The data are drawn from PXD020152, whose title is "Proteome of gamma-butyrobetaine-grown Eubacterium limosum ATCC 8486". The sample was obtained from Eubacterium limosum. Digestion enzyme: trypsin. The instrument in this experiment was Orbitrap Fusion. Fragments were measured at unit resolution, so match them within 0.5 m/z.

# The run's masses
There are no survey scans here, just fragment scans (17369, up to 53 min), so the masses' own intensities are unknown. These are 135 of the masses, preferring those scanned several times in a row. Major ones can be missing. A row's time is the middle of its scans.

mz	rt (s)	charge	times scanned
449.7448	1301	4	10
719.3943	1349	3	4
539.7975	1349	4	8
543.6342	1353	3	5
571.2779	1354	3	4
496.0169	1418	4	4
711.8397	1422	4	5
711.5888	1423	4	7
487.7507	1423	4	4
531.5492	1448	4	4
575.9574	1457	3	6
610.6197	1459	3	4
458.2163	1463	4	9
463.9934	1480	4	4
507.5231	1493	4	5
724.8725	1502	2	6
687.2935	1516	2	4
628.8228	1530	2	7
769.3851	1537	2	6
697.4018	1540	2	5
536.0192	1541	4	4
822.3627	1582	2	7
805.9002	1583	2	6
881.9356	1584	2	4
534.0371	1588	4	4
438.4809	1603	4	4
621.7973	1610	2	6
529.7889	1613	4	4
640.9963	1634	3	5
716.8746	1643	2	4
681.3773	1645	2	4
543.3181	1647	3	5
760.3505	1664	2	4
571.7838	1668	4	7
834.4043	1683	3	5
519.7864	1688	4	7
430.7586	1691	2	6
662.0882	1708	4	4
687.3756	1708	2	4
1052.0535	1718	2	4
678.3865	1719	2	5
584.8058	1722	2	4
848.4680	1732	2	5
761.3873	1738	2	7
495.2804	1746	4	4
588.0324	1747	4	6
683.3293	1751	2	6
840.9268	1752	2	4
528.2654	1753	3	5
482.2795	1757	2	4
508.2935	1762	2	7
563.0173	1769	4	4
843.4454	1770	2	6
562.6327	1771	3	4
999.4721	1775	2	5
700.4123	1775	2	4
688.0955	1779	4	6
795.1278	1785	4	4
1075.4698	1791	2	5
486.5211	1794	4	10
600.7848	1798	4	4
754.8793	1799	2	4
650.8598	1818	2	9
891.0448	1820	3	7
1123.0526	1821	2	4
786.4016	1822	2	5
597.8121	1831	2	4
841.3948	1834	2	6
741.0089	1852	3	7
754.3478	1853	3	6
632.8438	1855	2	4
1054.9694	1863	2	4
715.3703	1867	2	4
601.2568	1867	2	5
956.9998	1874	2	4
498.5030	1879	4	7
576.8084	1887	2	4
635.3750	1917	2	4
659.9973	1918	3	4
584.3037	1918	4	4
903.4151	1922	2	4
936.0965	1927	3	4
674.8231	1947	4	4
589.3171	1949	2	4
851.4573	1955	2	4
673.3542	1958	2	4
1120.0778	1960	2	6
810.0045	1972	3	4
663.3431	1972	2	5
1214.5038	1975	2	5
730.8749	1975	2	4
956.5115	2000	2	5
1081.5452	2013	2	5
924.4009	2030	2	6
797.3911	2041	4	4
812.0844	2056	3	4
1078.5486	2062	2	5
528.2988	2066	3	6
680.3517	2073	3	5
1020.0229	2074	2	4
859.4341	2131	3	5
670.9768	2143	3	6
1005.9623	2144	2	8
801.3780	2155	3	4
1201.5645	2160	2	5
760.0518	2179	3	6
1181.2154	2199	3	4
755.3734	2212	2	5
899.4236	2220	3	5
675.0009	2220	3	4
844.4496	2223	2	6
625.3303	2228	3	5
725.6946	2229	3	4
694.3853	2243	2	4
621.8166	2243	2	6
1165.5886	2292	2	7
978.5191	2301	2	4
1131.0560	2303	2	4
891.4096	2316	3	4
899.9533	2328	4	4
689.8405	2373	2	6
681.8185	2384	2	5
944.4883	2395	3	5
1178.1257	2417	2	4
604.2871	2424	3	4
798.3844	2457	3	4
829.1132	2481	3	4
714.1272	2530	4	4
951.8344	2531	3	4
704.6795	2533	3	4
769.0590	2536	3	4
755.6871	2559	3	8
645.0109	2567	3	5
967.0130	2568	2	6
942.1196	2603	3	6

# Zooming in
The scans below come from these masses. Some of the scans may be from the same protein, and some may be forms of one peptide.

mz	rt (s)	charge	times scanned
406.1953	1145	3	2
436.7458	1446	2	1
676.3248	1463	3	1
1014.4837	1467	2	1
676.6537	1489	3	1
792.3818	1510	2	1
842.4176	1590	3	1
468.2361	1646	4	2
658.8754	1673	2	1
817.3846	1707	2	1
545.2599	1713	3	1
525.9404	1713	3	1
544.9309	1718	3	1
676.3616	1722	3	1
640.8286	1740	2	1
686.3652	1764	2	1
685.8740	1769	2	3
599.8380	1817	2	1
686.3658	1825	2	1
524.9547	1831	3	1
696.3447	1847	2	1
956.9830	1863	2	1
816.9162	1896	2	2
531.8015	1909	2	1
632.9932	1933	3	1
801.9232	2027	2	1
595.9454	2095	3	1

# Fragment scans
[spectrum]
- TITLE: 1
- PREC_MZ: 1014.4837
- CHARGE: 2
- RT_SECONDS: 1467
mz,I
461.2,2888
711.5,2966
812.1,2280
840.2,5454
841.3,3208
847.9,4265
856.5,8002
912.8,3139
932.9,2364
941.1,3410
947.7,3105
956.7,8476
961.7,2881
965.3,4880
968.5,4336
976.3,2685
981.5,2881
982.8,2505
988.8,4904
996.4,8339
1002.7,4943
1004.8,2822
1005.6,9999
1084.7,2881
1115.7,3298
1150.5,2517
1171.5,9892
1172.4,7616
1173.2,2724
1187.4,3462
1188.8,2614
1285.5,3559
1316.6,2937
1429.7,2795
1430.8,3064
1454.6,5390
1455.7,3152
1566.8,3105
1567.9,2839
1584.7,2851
Likeliest peptide: DAEKEGLISEDELHQGEK as its M+1 isotope
Certainty: firm
Annotated peaks: 461.2 y4, 711.5 y6, 840.2 y7, 1084.7 y9, 1171.5 y10, 1454.6 y13, 956.7 y17++, 856.5 b8, 1187.4 b11, 1316.6 b12, 1429.7 b13, 1566.8 b14, 941.1 b17++, 1004.8 precursor-H2O++, 841.3 y7 M+1, 1172.4 y10 M+1, 1430.8 b13 M+1, 1455.7 y13 M+1, 1567.9 b14 M+1

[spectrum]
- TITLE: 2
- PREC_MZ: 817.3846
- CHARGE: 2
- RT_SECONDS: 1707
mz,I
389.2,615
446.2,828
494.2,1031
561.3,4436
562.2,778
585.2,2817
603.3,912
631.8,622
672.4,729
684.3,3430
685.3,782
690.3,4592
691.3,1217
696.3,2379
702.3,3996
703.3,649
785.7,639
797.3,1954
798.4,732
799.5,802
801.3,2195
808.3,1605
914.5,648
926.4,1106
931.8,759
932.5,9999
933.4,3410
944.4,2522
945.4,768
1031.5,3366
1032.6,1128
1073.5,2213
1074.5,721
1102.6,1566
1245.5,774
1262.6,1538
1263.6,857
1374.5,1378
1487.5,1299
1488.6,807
Likeliest peptide: EIEC[Carbamidomethyl]AVLEEN[Deamidated]GEIK
Certainty: firm
Annotated peaks: 389.2 y3, 446.2 y4, 561.3 y5, 690.3 y6, 932.5 y8, 1031.5 y9, 1102.6 y10, 1262.6 y11, 631.8 y11++, 696.3 y12++, 603.3 b5, 702.3 b6, 944.4 b8, 1073.5 b9, 1245.5 b11, 1374.5 b12, 1487.5 b13, 672.4 y6-H2O, 801.3 y7-H2O, 914.5 y8-H2O, 585.2 b5-H2O, 684.3 b6-H2O, 797.3 b7-H2O, 926.4 b8-H2O, 808.3 precursor-H2O++, 562.2 y5 M+1, 685.3 b6-H2O M+1, 691.3 y6 M+1, 703.3 b6 M+1, 933.4 y8 M+1, 945.4 b8 M+1, 1032.6 y9 M+1, 1074.5 b9 M+1, 1263.6 y11 M+1, 1488.6 b13 M+1

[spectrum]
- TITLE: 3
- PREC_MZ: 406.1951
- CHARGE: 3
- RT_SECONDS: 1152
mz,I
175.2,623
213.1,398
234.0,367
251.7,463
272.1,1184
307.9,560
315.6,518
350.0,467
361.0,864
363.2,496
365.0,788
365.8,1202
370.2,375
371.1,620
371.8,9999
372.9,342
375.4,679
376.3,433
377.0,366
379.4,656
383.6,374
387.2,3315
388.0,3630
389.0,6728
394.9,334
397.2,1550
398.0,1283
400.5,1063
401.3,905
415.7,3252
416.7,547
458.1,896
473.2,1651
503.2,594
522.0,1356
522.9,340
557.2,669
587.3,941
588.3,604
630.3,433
Likeliest peptide: RDWEKDPDR
Certainty: firm
Annotated peaks: 175.2 y1, 387.2 y3, 251.7 y4++, 630.3 y5, 473.2 y7++, 272.1 b2, 458.1 b3, 587.3 b4, 415.7 b6++, 370.2 y3-NH3, 522.0 b8++ or y8-H2O++, 400.5 precursor-H2O+++

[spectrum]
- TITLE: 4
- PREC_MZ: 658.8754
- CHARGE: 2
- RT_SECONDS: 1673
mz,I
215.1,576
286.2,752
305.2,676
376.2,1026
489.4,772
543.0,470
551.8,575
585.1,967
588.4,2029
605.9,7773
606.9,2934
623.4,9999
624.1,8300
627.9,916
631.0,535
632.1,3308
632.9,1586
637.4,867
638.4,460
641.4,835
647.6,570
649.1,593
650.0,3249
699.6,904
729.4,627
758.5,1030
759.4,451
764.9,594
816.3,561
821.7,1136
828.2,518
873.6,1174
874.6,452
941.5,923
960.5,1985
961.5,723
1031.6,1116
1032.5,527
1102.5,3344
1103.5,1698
Likeliest peptide: TLAASDGIVIAASK
Certainty: firm
Annotated peaks: 305.2 y3, 376.2 y4, 489.4 y5, 588.4 y6, 758.5 y8, 873.6 y9, 960.5 y10, 1031.6 y11, 1102.5 y12, 551.8 y12++, 215.1 b2, 286.2 b3, 729.4 b8, 941.5 b10, 543.0 y12-H2O++, 650.0 precursor-H2O++, 759.4 y8 M+1, 874.6 y9 M+1, 961.5 y10 M+1, 1032.5 y11 M+1, 1103.5 y12 M+1

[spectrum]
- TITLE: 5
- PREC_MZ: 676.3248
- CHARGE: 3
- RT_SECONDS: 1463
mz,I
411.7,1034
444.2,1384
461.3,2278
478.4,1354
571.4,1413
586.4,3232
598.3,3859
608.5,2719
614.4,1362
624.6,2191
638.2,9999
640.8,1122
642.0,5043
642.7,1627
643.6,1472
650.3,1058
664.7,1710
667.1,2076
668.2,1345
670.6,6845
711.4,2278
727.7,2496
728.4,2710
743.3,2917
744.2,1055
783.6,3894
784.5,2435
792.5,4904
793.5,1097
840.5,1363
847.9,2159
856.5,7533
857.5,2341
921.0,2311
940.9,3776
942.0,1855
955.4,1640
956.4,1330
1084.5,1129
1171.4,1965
Likeliest peptide: DAEKEGLISEDELHQGEK
Certainty: firm
Annotated peaks: 461.3 y4, 598.3 y5, 711.4 y6, 840.5 y7, 955.4 y8, 478.4 y8++, 1084.5 y9, 1171.4 y10, 586.4 y10++, 792.5 y14++, 571.4 y15+++, 921.0 y16++, 614.4 y16+++, 638.2 y17+++, 444.2 b4, 743.3 b7, 940.9 b17++, 650.3 b12-NH3++ or b12-H2O++, 783.6 y14-H2O++ or b14++, 856.5 b8 or y15++, 670.6 precursor-H2O+++, 744.2 b7 M+1

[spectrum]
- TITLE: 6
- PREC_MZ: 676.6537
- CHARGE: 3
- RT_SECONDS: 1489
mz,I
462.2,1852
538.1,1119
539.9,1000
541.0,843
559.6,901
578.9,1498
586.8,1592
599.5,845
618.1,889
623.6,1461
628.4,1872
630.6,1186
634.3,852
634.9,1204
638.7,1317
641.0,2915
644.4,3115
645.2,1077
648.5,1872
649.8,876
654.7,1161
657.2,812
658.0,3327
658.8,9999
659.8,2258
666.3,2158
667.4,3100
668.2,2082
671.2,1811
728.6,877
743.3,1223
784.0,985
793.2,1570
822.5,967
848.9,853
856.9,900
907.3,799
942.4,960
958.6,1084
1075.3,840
Likeliest peptide: DAEKEGLISEDELHQ[Deamidated]GEK
Certainty: good
Annotated peaks: 462.2 y4, 586.8 y10++, 728.6 y13++, 793.2 y14++, 856.9 y15++, 743.3 b7, 658.8 b12++, 784.0 b14++ or y14-H2O++

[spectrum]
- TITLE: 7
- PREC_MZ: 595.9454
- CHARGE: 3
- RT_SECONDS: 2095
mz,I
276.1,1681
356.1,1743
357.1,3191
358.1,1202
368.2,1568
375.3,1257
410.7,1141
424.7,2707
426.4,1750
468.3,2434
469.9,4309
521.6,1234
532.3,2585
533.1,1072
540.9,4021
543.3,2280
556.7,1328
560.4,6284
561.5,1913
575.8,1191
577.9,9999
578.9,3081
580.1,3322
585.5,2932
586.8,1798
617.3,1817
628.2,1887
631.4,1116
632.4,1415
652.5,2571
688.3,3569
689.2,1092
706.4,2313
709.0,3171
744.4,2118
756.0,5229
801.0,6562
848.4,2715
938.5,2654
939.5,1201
Likeliest peptide: MWENMGVSYAELVEK
Certainty: firm
Annotated peaks: 276.1 y2, 375.3 y3, 617.3 y5, 688.3 y6, 426.4 y7++, 938.5 y8, 469.9 y8++, 848.4 b7, 424.7 b7++, 468.3 b8++, 585.5 b10++, 706.4 b12++, 756.0 b13++, 543.3 b4-H2O, 540.9 b9-H2O++, 689.2 y6 M+1, 939.5 y8 M+1

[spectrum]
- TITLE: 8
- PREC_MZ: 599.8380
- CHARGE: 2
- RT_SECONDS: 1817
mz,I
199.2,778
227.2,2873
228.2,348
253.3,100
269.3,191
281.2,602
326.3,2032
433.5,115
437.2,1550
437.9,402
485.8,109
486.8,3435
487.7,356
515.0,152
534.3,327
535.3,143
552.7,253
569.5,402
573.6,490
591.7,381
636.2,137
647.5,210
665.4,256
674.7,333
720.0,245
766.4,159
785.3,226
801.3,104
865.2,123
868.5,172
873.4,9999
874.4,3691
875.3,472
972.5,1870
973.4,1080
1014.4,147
Likeliest peptide: LIVPELTEER
Certainty: firm
Annotated peaks: 534.3 y4, 873.4 y7, 437.2 y7++, 972.5 y8, 486.8 y8++, 227.2 b2, 326.3 b3, 665.4 b6, 199.2 a2, 535.3 y4 M+1, 874.4 y7 M+1, 973.4 y8 M+1

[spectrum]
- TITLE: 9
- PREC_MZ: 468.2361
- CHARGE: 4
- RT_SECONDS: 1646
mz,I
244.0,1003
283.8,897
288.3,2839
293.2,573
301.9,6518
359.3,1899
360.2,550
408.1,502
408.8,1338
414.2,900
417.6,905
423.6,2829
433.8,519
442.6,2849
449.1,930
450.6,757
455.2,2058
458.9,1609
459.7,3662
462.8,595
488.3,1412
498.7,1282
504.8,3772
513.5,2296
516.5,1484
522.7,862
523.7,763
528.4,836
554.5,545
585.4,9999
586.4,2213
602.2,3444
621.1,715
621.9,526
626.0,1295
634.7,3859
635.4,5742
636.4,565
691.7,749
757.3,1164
Likeliest peptide: AHNREEFIDGVNEALR
Certainty: firm
Annotated peaks: 288.3 y2, 359.3 y3, 488.3 y4, 602.2 y5, 301.9 y5++, 585.4 b10++, 634.7 b11++, 691.7 b12++, 504.8 b13+++, 626.0 b11-H2O++, 360.2 y3 M+1

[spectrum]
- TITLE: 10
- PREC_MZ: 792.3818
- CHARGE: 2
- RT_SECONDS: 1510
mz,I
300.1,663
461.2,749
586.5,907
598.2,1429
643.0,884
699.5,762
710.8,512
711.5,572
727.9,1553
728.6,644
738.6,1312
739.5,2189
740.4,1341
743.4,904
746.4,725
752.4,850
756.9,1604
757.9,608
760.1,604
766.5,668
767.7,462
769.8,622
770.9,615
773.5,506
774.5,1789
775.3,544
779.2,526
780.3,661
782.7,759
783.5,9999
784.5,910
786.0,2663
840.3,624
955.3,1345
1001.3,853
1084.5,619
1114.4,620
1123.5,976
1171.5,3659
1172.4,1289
Against scan 5, this peptide measures about 443.20 Da lighter. The peaks in common include scan 5's y4, y5, y6, y7, y8, y9, y10 and y10++. Moved by the same mass, divided by the ion's charge: that scan's b7 to 300.1 (b3 here), y16++ to 699.5 (y12++ here).
Likeliest peptide: EGLISEDELHQGEK
Certainty: firm
Annotated peaks: 461.2 y4, 598.2 y5, 711.5 y6, 840.3 y7, 955.3 y8, 1084.5 y9, 1171.5 y10, 586.5 y10++, 643.0 y11++, 699.5 y12++, 727.9 y13++, 300.1 b3, 1123.5 b10, 783.5 precursor-H2O++, 1172.4 y10 M+1

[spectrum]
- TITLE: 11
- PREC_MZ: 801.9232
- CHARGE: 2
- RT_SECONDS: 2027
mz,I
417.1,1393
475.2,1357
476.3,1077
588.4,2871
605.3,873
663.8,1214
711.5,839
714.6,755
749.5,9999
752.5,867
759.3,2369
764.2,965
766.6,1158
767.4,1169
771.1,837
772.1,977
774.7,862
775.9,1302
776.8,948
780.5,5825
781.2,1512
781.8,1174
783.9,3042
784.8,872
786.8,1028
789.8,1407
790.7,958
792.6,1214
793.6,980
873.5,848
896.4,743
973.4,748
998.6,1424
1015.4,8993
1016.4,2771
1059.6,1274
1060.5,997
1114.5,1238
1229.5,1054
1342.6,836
Likeliest peptide: LFIDVPEAIENTNK
Certainty: firm
Annotated peaks: 605.3 y5, 1015.4 y9, 1114.5 y10, 1229.5 y11, 588.4 b5, 998.6 b9, 1342.6 y12 or b12, 1016.4 y9 M+1

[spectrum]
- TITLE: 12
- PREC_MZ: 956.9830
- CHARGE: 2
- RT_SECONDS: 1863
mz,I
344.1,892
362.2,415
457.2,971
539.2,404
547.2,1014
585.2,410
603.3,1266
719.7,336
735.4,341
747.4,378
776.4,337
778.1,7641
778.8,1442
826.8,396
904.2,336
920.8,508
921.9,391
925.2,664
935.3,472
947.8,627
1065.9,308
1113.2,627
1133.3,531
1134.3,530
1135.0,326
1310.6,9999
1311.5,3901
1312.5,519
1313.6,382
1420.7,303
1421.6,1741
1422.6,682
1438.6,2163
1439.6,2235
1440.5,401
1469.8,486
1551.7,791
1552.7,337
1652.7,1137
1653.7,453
Likeliest peptide: M[Oxidation]ITIQPYDSTSISAIEK
Certainty: firm
Annotated peaks: 547.2 y5, 747.4 y7, 1310.6 y12, 1438.6 y13, 719.7 y13++, 1551.7 y14, 776.4 y14++, 1652.7 y15, 826.8 y15++, 362.2 b3, 603.3 b5, 1420.7 y13-H2O, 1421.6 y13-NH3, 344.1 b3-H2O, 457.2 b4-H2O, 585.2 b5-H2O, 947.8 precursor-H2O++, 1311.5 y12 M+1, 1422.6 y13-NH3 M+1, 1439.6 y13 M+1, 1552.7 y14 M+1, 1653.7 y15 M+1

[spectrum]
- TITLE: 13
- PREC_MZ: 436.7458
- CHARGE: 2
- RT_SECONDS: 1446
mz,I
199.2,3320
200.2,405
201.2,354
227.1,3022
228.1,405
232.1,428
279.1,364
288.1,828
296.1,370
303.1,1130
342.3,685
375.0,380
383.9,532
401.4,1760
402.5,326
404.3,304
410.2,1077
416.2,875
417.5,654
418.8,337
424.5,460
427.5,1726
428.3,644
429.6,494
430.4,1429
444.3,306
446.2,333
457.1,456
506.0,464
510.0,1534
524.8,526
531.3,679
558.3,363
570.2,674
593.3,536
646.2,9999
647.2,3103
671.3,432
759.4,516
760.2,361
Likeliest peptide: IIDDIAGR
Certainty: firm
Annotated peaks: 232.1 y2, 303.1 y3, 416.2 y4, 531.3 y5, 646.2 y6, 759.4 y7, 227.1 b2, 342.3 b3, 199.2 a2, 427.5 precursor-H2O++, 647.2 y6 M+1

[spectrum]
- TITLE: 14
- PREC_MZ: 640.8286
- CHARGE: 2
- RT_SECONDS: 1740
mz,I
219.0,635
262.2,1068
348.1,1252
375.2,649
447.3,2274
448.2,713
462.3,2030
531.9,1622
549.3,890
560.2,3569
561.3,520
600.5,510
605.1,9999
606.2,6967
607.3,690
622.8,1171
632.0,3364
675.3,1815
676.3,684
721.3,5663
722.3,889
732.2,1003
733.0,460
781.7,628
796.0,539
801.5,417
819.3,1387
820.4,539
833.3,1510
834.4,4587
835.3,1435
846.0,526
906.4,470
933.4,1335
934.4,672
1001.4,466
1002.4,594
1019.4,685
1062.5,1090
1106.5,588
Likeliest peptide: AFEVIDGSSLSR
Certainty: firm
Annotated peaks: 262.2 y2, 375.2 y3, 462.3 y4, 549.3 y5, 606.2 y6, 721.3 y7, 834.4 y8, 933.4 y9, 1062.5 y10, 531.9 y10++, 605.1 y11++, 219.0 b2, 348.1 b3, 447.3 b4, 560.2 b5, 675.3 b6, 732.2 b7, 819.3 b8, 906.4 b9, 1019.4 b10, 1106.5 b11, 1001.4 b10-H2O, 1002.4 b10-NH3, 632.0 precursor-H2O++, 448.2 b4 M+1, 561.3 b5 M+1, 607.3 y6 M+1, 676.3 b6 M+1, 722.3 y7 M+1, 733.0 b7 M+1, 820.4 b8 M+1, 835.3 y8 M+1, 934.4 y9 M+1

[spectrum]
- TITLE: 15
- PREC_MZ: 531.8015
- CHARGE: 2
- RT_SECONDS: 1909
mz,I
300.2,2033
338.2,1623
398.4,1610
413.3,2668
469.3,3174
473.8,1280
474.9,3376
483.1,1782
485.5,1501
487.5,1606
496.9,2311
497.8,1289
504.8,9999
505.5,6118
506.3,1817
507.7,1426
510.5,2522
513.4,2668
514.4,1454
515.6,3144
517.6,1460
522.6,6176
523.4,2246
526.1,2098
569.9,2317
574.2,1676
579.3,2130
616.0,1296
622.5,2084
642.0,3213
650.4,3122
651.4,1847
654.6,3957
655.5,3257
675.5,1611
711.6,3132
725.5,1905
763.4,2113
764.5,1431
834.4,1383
Likeliest peptide: DLAIAQLYR
Certainty: firm
Annotated peaks: 338.2 y2, 579.3 y4, 650.4 y5, 763.4 y6, 834.4 y7, 300.2 b3, 413.3 b4, 725.5 b7, 522.6 precursor-H2O++

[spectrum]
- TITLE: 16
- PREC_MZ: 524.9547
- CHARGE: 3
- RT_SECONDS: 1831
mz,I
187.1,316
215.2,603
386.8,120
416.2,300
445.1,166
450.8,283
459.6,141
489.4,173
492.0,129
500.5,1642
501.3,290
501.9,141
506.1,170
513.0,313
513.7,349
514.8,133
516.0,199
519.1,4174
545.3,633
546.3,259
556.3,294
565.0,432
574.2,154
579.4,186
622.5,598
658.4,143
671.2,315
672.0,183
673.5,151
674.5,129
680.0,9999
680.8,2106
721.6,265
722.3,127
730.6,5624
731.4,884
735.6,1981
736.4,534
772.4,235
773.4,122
Likeliest peptide: LTDDEVKNIEGVLK
Certainty: firm
Annotated peaks: 416.2 y4, 545.3 y5, 772.4 y7, 450.8 y8++, 500.5 y9++, 565.0 y10++, 622.5 y11++, 680.0 y12++, 730.6 y13++, 215.2 b2, 721.6 y13-H2O++, 187.1 a2, 519.1 precursor-H2O+++, 773.4 y7 M+1

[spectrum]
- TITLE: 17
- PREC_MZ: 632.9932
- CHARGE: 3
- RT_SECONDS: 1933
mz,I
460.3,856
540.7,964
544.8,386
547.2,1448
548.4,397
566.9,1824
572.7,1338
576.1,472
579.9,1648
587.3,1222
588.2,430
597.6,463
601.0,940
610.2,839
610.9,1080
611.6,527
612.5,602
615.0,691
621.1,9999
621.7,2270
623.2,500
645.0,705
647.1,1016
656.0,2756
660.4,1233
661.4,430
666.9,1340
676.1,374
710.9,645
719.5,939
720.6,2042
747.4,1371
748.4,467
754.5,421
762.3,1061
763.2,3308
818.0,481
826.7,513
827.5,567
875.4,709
Compared with scan 12, the neutral mass is about 15.99 Da lighter. Recurring here: that scan's y5 and y7. Shifted by that mass: that scan's b5 to 587.3.
Likeliest peptide: MITIQPYDSTSISAIEK
Certainty: good
Annotated peaks: 460.3 y4, 547.2 y5, 660.4 y6, 747.4 y7, 656.0 y12++, 587.3 b5, 719.5 b13++, 566.9 b10-H2O++, 666.9 b12-H2O++, 548.4 y5 M+1, 588.2 b5 M+1, 661.4 y6 M+1, 748.4 y7 M+1

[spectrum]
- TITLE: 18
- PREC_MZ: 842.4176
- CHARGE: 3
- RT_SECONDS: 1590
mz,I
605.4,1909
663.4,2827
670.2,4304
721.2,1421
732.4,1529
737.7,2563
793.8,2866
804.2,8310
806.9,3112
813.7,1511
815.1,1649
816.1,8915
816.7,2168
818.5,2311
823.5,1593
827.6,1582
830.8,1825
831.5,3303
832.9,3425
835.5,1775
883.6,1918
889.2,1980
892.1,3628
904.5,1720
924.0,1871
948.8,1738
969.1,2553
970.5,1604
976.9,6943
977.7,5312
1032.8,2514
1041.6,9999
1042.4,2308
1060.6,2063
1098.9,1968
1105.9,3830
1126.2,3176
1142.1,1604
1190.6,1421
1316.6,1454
Compared with scan 5, the neutral mass is about 498.28 Da heavier. Shifted by that mass, divided by the ion's charge: scan 5's y10++ to 835.5 (y14++ here), y14++ to 1041.6 (y18++ here), y15+++ to 737.7 (y19+++ here), y17+++ to 804.2 (y21+++ here).
Likeliest peptide: DAEKEGLISEDELHQGEKEIQK
Certainty: good
Annotated peaks: 831.5 y7, 605.4 y10++, 670.2 y11++, 835.5 y14++, 892.1 y15++, 948.8 y16++, 976.9 y17++, 1041.6 y18++, 1105.9 y19++, 737.7 y19+++, 804.2 y21+++, 1316.6 b12, 1126.2 b20++, 793.8 b21+++, 1060.6 b19-H2O++

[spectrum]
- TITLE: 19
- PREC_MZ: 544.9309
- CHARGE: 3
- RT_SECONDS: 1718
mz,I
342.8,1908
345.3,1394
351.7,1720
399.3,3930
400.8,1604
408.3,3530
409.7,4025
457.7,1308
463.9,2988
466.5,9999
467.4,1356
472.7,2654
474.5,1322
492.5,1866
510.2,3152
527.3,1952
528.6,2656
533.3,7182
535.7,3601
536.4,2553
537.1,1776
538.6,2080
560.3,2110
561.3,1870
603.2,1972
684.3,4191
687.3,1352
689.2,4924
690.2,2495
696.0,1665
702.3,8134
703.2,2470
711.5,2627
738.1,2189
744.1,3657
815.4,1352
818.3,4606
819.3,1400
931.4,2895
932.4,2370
Against scan 2, the neutral mass is about 0.98 Da lighter. Recurring here: scan 2's b5, b6 and y12++.
Likeliest peptide: EIEC[Carbamidomethyl]AVLEENGEIK
Certainty: good
Annotated peaks: 560.3 y5, 689.2 y6, 345.3 y6++, 818.3 y7, 409.7 y7++, 931.4 y8, 466.5 y8++, 696.0 y12++, 603.2 b5, 702.3 b6, 815.4 b7, 408.3 b7++, 472.7 b8++, 537.1 b9++, 744.1 b13++, 400.8 y7-H2O++, 399.3 b7-H2O++, 463.9 b8-H2O++, 690.2 y6 M+1, 703.2 b6 M+1, 819.3 y7 M+1

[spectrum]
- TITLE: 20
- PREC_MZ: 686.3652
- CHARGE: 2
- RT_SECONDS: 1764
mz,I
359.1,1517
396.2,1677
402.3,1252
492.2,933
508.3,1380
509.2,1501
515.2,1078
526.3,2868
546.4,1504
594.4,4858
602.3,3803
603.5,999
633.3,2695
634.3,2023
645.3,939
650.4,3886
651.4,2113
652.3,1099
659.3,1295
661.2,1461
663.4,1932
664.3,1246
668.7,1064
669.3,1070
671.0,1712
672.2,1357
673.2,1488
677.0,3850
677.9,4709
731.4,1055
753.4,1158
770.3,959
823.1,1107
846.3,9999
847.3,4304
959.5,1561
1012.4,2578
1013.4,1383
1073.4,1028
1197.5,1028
Likeliest peptide: ALNNLN[Deamidated]ESLGGLR
Certainty: firm
Annotated peaks: 402.3 y4, 515.2 y5, 602.3 y6, 731.4 y7, 846.3 y8, 959.5 y9, 1073.4 y10, 594.4 y11++, 526.3 b5, 770.3 b7, 1197.5 b12, 396.2 b4-NH3, 508.3 b5-H2O, 509.2 b5-NH3, 753.4 b7-NH3, 677.0 precursor-H2O++, 603.5 y6 M+1, 847.3 y8 M+1

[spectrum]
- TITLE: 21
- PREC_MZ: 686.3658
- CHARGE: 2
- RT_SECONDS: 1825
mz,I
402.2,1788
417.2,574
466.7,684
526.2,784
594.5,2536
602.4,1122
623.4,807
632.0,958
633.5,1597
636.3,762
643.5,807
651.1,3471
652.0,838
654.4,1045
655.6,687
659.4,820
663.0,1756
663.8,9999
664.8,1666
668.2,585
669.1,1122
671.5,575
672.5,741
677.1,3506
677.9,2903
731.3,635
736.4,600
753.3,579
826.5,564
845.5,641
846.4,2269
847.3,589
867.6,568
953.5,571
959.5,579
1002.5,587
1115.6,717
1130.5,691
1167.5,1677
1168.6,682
Same precursor as scan 20. Shared peaks include scan 20's b5, y4, y6, y7, y8, y9 and y11++.
Likeliest peptide: ALNNLN[Deamidated]ESLGGLR
Certainty: good
Annotated peaks: 402.2 y4, 602.4 y6, 731.3 y7, 846.4 y8, 959.5 y9, 594.5 y11++, 651.1 y12++, 526.2 b5, 623.4 b6-H2O, 753.3 b7-NH3, 953.5 b9-NH3, 677.1 precursor-H2O++, 847.3 y8 M+1

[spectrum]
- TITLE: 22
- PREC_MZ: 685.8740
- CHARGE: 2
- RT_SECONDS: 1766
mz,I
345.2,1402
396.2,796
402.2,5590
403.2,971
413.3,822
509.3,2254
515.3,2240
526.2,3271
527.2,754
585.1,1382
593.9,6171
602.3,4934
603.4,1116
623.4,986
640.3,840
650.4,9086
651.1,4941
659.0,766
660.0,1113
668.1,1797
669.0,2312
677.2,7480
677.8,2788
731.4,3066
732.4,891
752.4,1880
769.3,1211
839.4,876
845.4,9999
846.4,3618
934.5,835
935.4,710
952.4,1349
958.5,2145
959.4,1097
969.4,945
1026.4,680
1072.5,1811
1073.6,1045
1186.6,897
Relative to scan 20, the neutral mass is about 0.98 Da lighter. Shared peaks include that scan's b5, y4, y5, y6, y7 and y11++.
Likeliest peptide: ALNNLNESLGGLR
Certainty: firm
Annotated peaks: 345.2 y3, 402.2 y4, 515.3 y5, 602.3 y6, 731.4 y7, 845.4 y8, 958.5 y9, 1072.5 y10, 1186.6 y11, 593.9 y11++, 650.4 y12++, 413.3 b4, 526.2 b5, 640.3 b6, 769.3 b7, 969.4 b9, 1026.4 b10, 396.2 b4-NH3, 509.3 b5-NH3, 752.4 b7-NH3, 839.4 b8-NH3, 952.4 b9-NH3, 677.2 precursor-H2O++, 677.8 precursor-NH3++, 403.2 y4 M+1, 527.2 b5 M+1, 603.4 y6 M+1, 732.4 y7 M+1, 846.4 y8 M+1, 959.4 y9 M+1, 1073.6 y10 M+1

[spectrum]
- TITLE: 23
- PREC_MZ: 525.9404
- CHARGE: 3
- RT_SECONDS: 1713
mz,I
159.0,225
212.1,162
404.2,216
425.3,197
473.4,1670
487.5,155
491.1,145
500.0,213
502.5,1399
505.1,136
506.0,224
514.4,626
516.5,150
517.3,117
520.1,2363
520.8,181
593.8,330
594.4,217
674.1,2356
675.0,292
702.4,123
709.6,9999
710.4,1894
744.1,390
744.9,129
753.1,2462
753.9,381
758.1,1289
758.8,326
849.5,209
Likeliest peptide: ASAC[Carbamidomethyl]NVIEVIDKEK
Certainty: good
Annotated peaks: 404.2 y3, 593.8 y10++, 674.1 y11++, 709.6 y12++, 753.1 y13++, 502.5 y13+++, 159.0 b2, 744.1 y13-H2O++, 520.1 precursor-H2O+++

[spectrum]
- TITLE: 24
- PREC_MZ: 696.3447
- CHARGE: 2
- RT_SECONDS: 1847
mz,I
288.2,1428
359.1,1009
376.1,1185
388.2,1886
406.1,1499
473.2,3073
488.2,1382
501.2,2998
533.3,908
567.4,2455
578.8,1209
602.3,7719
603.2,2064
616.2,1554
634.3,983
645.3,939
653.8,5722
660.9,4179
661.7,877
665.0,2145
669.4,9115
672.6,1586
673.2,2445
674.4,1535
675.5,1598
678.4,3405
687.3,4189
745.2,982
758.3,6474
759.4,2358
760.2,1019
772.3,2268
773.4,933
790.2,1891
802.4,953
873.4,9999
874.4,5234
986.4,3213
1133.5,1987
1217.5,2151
Against scan 9, the neutral mass is about 478.24 Da lighter. Recurring here: that scan's y2, y3, y4 and y5.
Likeliest peptide: EEFIDGVNEALR
Certainty: firm
Annotated peaks: 288.2 y2, 359.1 y3, 488.2 y4, 602.3 y5, 758.3 y7, 873.4 y8, 986.4 y9, 1133.5 y10, 567.4 y10++, 406.1 b3, 634.3 b5, 790.2 b7, 1217.5 b11, 388.2 b3-H2O, 501.2 b4-H2O, 616.2 b5-H2O, 673.2 b6-H2O, 772.3 b7-H2O, 687.3 precursor-H2O++, 603.2 y5 M+1, 759.4 y7 M+1, 773.4 b7-H2O M+1, 874.4 y8 M+1

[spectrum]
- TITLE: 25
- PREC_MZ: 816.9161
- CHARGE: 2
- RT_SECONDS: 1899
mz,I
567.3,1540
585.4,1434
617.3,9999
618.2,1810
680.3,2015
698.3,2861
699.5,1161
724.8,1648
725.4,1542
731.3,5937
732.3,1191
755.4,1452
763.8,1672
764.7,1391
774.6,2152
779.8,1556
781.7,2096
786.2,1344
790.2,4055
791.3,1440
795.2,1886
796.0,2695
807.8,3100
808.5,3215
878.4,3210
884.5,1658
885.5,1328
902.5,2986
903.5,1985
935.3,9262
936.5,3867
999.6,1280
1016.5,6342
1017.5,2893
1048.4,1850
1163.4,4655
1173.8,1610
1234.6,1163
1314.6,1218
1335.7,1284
Likeliest peptide: AILTADLGFNPSNDGK
Certainty: firm
Annotated peaks: 617.3 y6, 731.3 y7, 878.4 y8, 935.3 y9, 1048.4 y10, 1163.4 y11, 1234.6 y12, 1335.7 y13, 724.8 y14++, 585.4 b6, 698.3 b7, 755.4 b8, 902.5 b9, 1016.5 b10, 1314.6 b13, 567.3 b6-H2O, 680.3 b7-H2O, 884.5 b9-H2O, 807.8 precursor-H2O++, 618.2 y6 M+1, 699.5 b7 M+1, 732.3 y7 M+1, 903.5 b9 M+1, 936.5 y9 M+1, 1017.5 b10 M+1

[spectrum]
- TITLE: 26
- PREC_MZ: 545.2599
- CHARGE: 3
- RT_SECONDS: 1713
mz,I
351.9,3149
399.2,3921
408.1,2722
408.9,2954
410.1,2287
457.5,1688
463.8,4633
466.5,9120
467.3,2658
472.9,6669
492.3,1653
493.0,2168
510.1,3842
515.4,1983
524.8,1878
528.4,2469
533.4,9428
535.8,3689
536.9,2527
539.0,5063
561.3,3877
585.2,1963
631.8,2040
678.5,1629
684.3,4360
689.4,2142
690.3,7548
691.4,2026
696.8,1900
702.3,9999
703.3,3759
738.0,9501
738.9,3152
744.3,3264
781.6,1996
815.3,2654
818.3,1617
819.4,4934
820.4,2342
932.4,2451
The same neutral mass as scan 2, in a different charge state and at about the same time. Shared peaks include scan 2's b6, y5, y6, y8, y11++ and y12++.
Likeliest peptide: EIEC[Carbamidomethyl]AVLEEN[Deamidated]GEIK
Certainty: good
Annotated peaks: 561.3 y5, 690.3 y6, 819.4 y7, 932.4 y8, 466.5 y8++, 631.8 y11++, 696.8 y12++, 702.3 b6, 815.3 b7, 408.1 b7++, 472.9 b8++, 744.3 b13++, 585.2 b5-H2O, 399.2 b7-H2O++, 463.8 b8-H2O++, 528.4 b9-H2O++, 691.4 y6 M+1, 703.3 b6 M+1, 820.4 y7 M+1

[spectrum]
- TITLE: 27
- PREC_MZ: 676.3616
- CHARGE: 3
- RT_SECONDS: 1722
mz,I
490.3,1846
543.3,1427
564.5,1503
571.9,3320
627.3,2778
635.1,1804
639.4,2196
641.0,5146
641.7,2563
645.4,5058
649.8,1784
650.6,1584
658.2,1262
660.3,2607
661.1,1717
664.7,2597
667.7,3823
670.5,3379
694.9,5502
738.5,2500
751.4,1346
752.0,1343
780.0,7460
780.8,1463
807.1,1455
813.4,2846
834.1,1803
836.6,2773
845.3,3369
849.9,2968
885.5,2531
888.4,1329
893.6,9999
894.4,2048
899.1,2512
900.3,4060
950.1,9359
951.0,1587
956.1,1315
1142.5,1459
Likeliest peptide: KINLGIVFGGQSGEHEVSR
Certainty: firm
Annotated peaks: 490.3 y4, 627.3 y5, 813.4 y7, 900.3 y8, 543.3 y10++, 1142.5 y11, 571.9 y11++, 645.4 y12++, 694.9 y13++, 751.4 y14++, 780.0 y15++, 836.6 y16++, 893.6 y17++, 950.1 y18++, 639.4 b6, 738.5 b7, 885.5 b8, 564.5 b11++, 834.1 b16++, 670.5 precursor-H2O+++

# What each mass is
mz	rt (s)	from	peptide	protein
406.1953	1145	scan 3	RDWEKDPDR	ddl
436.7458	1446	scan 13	IIDDIAGR	ddl
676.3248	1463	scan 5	DAEKEGLISEDELHQGEK	frr
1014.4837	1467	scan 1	DAEKEGLISEDELHQGEK as its M+1 isotope	frr
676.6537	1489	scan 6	DAEKEGLISEDELHQ[Deamidated]GEK	frr
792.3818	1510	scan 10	EGLISEDELHQGEK	frr
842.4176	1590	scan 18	DAEKEGLISEDELHQGEKEIQK	frr
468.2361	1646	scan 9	AHNREEFIDGVNEALR	ddl
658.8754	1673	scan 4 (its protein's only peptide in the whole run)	TLAASDGIVIAASK	pgsA (rests on one peptide)
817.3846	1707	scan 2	EIEC[Carbamidomethyl]AVLEEN[Deamidated]GEIK	ddl
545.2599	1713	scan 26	EIEC[Carbamidomethyl]AVLEEN[Deamidated]GEIK	ddl
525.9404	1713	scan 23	ASAC[Carbamidomethyl]NVIEVIDKEK	ddl
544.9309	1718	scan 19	EIEC[Carbamidomethyl]AVLEENGEIK	ddl
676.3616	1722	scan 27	KINLGIVFGGQSGEHEVSR	ddl
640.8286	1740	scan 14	AFEVIDGSSLSR	ddl
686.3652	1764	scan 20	ALNNLN[Deamidated]ESLGGLR	frr
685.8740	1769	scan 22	ALNNLNESLGGLR	frr
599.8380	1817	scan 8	LIVPELTEER	frr
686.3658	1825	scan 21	ALNNLN[Deamidated]ESLGGLR	frr
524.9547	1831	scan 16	LTDDEVKNIEGVLK	frr
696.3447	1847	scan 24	EEFIDGVNEALR	ddl
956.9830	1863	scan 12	M[Oxidation]ITIQPYDSTSISAIEK	frr
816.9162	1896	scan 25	AILTADLGFNPSNDGK	frr
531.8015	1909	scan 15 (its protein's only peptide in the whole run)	DLAIAQLYR	Antitoxin (A0AAC9QRG3) (rests on one peptide)
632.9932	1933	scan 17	MITIQPYDSTSISAIEK	frr
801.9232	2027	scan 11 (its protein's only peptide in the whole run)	LFIDVPEAIENTNK	DNA polymerase III subunit alpha (A0AAC9QVN2) (rests on one peptide)
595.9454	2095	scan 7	MWENMGVSYAELVEK	ddl

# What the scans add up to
- Scans 1, 5, 6, 8, 10, 12, 16, 17, 18, 20, 21, 22 and 25: 8 peptides of Ribosome-recycling factor (frr, A0AAC9QXQ1). These scans cover residues 16-28, 64-96, 100-109 and 141-176 of its 185 residues.
- Scans 2, 3, 7, 9, 13, 14, 19, 23, 24, 26 and 27: 9 peptides of D-alanine--D-alanine ligase (ddl, A0A6N2Z8H5). These scans cover residues 165-197, 313-329, 349-364, 379-392, 441-452 and 484-498 of its 510 residues.